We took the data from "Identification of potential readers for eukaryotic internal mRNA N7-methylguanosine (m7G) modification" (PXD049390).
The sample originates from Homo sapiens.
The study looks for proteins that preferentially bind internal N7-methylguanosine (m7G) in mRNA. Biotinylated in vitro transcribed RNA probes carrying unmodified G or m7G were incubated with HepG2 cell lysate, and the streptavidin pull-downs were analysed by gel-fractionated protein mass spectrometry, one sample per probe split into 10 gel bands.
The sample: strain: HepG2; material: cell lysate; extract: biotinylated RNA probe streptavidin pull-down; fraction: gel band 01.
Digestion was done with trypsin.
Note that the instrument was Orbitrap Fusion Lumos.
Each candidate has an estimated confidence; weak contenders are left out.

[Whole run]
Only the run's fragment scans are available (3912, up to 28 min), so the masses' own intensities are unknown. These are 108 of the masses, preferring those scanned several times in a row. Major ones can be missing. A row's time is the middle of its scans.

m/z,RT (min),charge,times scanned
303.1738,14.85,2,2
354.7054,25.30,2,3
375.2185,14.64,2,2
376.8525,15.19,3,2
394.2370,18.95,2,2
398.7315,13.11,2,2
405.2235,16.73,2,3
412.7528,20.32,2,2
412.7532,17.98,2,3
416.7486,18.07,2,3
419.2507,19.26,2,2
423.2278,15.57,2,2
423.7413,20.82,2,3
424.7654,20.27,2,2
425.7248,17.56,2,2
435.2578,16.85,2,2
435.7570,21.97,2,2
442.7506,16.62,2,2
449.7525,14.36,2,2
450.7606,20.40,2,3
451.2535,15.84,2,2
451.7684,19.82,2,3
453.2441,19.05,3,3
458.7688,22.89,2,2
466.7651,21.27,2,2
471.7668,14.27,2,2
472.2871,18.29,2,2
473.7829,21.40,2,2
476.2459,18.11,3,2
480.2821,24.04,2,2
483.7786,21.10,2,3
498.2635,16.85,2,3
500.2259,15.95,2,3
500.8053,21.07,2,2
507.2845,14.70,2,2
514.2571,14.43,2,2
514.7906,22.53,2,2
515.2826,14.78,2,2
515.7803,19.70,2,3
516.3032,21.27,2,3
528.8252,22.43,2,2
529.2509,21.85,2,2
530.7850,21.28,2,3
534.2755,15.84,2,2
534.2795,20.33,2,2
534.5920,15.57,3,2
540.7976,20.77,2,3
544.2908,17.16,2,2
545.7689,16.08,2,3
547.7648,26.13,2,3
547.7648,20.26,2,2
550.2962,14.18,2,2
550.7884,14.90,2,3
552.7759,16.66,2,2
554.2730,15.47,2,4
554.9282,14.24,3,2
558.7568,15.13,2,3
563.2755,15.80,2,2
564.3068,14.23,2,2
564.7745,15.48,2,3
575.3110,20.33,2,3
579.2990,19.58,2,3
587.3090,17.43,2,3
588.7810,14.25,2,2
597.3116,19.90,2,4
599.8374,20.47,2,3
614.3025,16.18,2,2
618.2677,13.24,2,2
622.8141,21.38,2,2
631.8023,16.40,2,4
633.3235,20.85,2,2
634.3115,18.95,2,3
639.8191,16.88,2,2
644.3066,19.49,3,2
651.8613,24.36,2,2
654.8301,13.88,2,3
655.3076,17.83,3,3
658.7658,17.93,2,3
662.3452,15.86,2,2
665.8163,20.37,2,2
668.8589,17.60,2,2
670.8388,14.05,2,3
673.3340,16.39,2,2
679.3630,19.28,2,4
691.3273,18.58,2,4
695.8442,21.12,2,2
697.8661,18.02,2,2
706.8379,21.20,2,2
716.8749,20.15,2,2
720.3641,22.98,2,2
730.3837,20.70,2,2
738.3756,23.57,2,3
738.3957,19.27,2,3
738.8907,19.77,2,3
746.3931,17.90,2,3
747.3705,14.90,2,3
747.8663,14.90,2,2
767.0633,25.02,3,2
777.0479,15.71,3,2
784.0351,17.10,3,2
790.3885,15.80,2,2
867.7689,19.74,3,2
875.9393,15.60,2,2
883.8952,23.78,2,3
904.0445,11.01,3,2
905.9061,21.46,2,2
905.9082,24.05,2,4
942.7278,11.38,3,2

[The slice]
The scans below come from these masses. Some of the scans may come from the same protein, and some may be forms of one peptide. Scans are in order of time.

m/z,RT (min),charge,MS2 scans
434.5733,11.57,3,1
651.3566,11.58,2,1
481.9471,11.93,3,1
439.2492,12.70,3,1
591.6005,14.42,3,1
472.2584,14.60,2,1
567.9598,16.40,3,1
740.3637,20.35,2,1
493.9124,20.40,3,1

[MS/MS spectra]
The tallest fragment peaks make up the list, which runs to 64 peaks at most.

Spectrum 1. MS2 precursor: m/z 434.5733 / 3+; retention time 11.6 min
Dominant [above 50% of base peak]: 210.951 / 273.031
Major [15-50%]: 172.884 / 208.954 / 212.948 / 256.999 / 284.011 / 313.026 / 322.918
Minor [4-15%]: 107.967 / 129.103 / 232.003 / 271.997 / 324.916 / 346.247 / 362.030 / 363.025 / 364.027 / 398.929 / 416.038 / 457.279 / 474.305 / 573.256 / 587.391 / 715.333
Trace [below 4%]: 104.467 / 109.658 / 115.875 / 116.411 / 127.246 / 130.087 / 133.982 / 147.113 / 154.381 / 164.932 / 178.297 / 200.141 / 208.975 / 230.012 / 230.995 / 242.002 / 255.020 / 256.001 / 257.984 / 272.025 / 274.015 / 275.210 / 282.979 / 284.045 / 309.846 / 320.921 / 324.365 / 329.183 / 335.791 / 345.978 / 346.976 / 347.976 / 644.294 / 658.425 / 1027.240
Suggested sequence: KAEEDAALQAKK, 0.90
Protein: Treacle protein (TCOF1, Q13428)
Peak assignments:
mz,ion
147.11,y1
275.21,y2
346.25,y3
474.31,y4
587.39,y5
658.43,y6
200.14,b2
329.18,b3
573.26,b5
644.29,b6
715.33,b7
129.10,y1-H2O
130.09,y1-NH3
457.28,y4-NH3

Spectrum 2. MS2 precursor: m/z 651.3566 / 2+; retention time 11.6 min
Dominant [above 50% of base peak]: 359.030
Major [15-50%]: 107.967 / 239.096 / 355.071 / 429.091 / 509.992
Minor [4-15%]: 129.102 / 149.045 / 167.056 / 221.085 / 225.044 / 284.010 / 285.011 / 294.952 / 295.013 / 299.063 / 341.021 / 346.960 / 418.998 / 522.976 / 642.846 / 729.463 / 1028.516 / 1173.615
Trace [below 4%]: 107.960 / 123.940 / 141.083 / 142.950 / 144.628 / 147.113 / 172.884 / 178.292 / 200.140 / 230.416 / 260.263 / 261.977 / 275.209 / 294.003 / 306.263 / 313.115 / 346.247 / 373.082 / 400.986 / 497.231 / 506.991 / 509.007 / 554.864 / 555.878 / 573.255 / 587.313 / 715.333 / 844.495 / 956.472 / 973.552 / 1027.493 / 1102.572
Same neutral mass as scan 1, at another charge and at about the same time. Recurring here: that scan's b2, b5, b7, y1, y2 and y3.
Suggested sequence: KAEEDAALQAKK, 0.90
Protein: Treacle protein (TCOF1, Q13428)
Peak assignments:
mz,ion
147.11,y1
275.21,y2
346.25,y3
729.46,y7
844.50,y8
1102.57,y10
1173.62,y11
587.31,y11++
200.14,b2
573.26,b5
715.33,b7
956.47,b9
129.10,y1-H2O
642.85,p-NH3++

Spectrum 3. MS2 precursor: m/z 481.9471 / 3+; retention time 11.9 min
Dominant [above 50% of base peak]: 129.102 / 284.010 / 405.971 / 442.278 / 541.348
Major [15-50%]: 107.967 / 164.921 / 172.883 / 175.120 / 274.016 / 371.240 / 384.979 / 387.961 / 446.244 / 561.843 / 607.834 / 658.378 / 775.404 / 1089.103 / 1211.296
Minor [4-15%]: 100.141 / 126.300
Suggested sequence: KTNTTASAKVAPVR, 0.90
Protein: Treacle protein (TCOF1, Q13428)
Peak assignments:
mz,ion
175.12,y1
371.24,y3
442.28,y4
541.35,y5
658.38,y13++
775.40,b8

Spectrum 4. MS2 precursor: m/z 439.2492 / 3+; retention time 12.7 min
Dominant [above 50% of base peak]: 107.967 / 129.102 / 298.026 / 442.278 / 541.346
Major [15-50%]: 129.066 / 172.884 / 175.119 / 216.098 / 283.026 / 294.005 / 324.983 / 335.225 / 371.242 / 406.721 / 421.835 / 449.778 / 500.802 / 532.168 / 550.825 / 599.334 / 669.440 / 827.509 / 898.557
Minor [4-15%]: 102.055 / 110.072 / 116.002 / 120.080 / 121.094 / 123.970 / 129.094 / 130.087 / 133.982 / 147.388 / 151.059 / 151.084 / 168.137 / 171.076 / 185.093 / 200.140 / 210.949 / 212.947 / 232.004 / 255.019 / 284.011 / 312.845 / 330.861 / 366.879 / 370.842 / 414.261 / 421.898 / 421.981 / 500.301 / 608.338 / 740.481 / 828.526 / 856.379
Compared with scan 3, this peptide measures about 128.09 Da lighter. Shared peaks include that scan's y1, y3, y4 and y5.
Suggested sequence: TNTTASAKVAPVR, 0.99
Protein: Treacle protein (TCOF1, Q13428)
Peak assignments:
mz,ion
175.12,y1
371.24,y3
442.28,y4
541.35,y5
669.44,y6
335.23,y6++
740.48,y7
827.51,y8
414.26,y8++
898.56,y9
449.78,y9++
500.30,y10++
550.83,y11++
216.10,b2
599.33,y12-NH3++
500.80,y10++ isotope

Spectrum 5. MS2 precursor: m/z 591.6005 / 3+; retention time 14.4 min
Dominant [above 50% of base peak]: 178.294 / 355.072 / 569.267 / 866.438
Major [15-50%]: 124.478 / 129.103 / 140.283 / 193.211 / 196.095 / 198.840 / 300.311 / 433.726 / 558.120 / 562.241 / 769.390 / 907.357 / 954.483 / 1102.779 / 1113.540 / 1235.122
Suggested sequence: GRM[Oxidation]DSEQSPSIGYSSR, 0.60
Protein: Endoribonuclease Dicer (DICER1, Q9UPY3), if the peptide is right
Peak assignments:
mz,ion
569.27,y5
769.39,y7
866.44,y8
433.73,y8++
907.36,b8

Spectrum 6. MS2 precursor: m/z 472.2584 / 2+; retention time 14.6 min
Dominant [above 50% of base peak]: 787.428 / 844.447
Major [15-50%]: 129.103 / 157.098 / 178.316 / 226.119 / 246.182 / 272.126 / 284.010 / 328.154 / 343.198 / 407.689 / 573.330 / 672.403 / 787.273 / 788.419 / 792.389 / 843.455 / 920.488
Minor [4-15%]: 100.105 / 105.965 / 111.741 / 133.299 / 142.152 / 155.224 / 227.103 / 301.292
Suggested sequence: VGDVTPQ[Deamidated]VK, 0.95
Protein: Treacle protein (TCOF1, Q13428)
Peak assignments:
mz,ion
246.18,y2
573.33,y5
672.40,y6
787.43,y7
844.45,y8
157.10,b2
272.13,b3
129.10,a2
227.10,internal PQ[Deamidated]
328.15,internal TPQ[Deamidated]

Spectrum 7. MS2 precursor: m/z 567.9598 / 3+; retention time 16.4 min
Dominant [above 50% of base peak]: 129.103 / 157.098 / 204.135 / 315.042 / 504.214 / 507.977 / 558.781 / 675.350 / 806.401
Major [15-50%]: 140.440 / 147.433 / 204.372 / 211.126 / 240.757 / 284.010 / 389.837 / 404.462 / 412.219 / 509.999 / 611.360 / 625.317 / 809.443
Suggested sequence: SPQVKPASTMGM[Oxidation]GPLGK, 0.90
Protein: Treacle protein (TCOF1, Q13428)
Peak assignments:
mz,ion
204.14,y2
675.35,y7
806.40,y8
412.22,b4
129.10,y1-H2O
157.10,a2

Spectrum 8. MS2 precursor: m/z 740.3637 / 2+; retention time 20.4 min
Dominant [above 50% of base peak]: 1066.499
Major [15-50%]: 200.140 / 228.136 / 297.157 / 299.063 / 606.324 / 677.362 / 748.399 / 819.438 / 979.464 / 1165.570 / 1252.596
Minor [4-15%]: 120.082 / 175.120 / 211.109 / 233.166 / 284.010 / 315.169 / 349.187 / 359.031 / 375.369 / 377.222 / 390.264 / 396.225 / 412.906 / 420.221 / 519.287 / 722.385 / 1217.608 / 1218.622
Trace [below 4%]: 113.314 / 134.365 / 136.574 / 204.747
Suggested sequence: NLSVSC[Carbamidomethyl]AAASVASSR, 0.99
Protein: Endoribonuclease Dicer (DICER1, Q9UPY3)
Peak assignments:
mz,ion
175.12,y1
349.19,y3
420.22,y4
519.29,y5
606.32,y6
677.36,y7
748.40,y8
819.44,y9
979.46,y10
1066.50,y11
1165.57,y12
1252.60,y13
228.14,b2
315.17,b3
211.11,b2-NH3
297.16,b3-H2O
396.23,b4-H2O
200.14,a2

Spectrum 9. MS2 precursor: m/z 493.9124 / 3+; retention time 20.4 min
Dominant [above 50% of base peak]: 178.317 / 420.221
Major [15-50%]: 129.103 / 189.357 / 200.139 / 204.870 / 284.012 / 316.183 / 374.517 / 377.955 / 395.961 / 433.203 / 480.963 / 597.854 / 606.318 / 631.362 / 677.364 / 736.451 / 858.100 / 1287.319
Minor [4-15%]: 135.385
Same neutral mass as scan 8, in a different charge state and at about the same time. Recurring here: scan 8's y4, y6 and y7.
Suggested sequence: NLSVSC[Carbamidomethyl]AAASVASSR, 0.60
Protein: Endoribonuclease Dicer (DICER1, Q9UPY3), if the peptide is right
Peak assignments:
mz,ion
420.22,y4
606.32,y6
677.36,y7
200.14,a2

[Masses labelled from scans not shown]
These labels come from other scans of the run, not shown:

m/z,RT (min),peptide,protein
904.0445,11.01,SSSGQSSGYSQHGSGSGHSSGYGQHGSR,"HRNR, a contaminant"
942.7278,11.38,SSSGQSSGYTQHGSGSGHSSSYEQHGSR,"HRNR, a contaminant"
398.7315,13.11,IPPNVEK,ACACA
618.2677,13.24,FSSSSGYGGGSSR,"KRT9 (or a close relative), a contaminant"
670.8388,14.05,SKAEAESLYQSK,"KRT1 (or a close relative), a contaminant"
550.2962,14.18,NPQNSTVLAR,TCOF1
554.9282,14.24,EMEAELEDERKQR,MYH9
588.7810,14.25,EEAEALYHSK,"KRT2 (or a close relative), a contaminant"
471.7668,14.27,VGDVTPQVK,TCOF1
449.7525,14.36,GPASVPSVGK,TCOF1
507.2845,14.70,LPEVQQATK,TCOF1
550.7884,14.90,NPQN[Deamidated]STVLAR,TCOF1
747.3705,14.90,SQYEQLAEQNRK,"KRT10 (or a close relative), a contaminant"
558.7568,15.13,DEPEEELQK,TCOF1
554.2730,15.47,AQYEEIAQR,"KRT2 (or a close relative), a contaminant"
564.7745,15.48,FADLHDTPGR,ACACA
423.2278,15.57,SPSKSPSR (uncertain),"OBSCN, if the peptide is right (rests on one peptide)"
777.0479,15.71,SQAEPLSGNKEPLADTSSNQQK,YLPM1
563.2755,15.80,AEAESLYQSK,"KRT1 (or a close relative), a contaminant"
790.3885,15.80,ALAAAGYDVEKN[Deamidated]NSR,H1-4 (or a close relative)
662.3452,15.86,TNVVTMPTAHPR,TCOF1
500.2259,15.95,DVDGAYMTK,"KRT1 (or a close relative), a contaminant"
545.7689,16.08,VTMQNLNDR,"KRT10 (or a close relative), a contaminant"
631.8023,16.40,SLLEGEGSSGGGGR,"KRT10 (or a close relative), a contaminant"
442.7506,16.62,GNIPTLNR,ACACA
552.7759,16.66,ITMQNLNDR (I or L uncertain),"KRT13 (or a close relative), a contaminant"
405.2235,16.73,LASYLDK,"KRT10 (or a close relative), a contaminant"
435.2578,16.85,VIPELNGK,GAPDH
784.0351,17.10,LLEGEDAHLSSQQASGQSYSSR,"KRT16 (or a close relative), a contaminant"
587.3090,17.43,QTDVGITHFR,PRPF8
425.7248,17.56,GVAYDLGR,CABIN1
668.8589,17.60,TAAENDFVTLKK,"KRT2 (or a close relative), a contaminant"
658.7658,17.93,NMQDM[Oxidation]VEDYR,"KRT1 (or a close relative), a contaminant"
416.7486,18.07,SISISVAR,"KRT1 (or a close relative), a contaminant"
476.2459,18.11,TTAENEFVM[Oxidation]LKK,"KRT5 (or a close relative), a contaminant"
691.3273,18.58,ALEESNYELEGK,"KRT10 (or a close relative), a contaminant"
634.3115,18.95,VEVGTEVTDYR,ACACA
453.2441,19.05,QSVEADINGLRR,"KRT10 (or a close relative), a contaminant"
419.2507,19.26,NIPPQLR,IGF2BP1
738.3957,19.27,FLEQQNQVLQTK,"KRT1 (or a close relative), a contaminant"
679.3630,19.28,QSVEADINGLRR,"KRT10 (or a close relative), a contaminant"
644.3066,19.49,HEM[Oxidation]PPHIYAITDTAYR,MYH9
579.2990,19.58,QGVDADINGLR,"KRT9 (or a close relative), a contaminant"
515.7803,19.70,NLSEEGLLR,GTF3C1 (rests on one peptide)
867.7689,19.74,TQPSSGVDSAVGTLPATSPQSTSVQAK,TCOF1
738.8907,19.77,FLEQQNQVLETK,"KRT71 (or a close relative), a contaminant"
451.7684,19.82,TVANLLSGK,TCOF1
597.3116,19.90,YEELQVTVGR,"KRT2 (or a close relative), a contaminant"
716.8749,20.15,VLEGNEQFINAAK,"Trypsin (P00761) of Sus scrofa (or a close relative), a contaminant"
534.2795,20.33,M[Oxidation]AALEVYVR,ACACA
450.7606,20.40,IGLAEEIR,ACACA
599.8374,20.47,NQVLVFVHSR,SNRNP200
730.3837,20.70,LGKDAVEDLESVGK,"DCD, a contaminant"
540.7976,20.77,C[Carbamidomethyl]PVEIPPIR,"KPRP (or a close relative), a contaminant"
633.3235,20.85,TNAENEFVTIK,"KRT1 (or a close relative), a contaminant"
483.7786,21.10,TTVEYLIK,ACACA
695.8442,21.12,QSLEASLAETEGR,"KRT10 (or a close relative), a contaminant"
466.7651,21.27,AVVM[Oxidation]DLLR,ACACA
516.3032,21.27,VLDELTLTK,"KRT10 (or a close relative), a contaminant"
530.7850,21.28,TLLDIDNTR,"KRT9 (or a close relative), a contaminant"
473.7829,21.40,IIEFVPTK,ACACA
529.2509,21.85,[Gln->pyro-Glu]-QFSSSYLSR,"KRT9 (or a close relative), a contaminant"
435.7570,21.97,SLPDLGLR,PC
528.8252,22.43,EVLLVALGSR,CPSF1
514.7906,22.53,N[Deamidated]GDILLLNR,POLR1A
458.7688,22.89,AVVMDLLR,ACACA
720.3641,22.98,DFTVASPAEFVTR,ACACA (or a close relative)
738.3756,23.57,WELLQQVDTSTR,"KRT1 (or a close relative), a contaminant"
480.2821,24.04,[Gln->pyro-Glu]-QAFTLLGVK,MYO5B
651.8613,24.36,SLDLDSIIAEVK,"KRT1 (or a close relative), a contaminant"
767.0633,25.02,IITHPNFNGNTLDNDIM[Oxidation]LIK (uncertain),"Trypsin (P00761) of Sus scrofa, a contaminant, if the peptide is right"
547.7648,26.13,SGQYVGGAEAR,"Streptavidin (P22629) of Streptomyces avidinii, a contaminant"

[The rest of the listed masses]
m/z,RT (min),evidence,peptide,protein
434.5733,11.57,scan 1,KAEEDAALQAKK,TCOF1
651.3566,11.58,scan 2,KAEEDAALQAKK,TCOF1
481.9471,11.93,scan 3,KTNTTASAKVAPVR,TCOF1
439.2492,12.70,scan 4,TNTTASAKVAPVR,TCOF1
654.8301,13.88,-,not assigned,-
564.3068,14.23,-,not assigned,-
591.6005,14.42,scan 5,GRM[Oxidation]DSEQSPSIGYSSR (uncertain),"DICER1, if the peptide is right"
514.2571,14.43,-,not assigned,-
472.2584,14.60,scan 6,VGDVTPQ[Deamidated]VK,TCOF1
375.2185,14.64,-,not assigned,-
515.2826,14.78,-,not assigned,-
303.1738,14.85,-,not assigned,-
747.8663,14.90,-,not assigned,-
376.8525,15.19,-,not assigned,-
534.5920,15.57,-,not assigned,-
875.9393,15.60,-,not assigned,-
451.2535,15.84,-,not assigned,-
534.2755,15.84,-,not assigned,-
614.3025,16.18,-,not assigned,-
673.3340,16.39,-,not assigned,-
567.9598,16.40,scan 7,SPQVKPASTMGM[Oxidation]GPLGK,TCOF1
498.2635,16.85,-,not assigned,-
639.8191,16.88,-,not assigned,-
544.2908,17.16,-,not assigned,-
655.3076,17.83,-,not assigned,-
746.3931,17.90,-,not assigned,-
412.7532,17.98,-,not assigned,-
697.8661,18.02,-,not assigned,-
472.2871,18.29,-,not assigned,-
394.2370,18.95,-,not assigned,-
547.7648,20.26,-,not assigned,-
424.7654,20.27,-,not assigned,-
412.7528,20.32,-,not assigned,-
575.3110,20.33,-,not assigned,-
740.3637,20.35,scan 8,NLSVSC[Carbamidomethyl]AAASVASSR,DICER1
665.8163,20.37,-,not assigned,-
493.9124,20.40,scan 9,NLSVSC[Carbamidomethyl]AAASVASSR (uncertain),"DICER1, if the peptide is right"
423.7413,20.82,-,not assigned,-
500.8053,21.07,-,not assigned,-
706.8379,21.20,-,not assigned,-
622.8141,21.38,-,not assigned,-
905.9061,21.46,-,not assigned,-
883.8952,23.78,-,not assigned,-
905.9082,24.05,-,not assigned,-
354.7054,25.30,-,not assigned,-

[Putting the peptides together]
- Scans 1, 2, 3, 4, 6 and 7: 5 peptides of Treacle protein (TCOF1, Q13428). These scans cover residues 64-75, 245-253, 503-519 and 647-660 of its 1488 residues.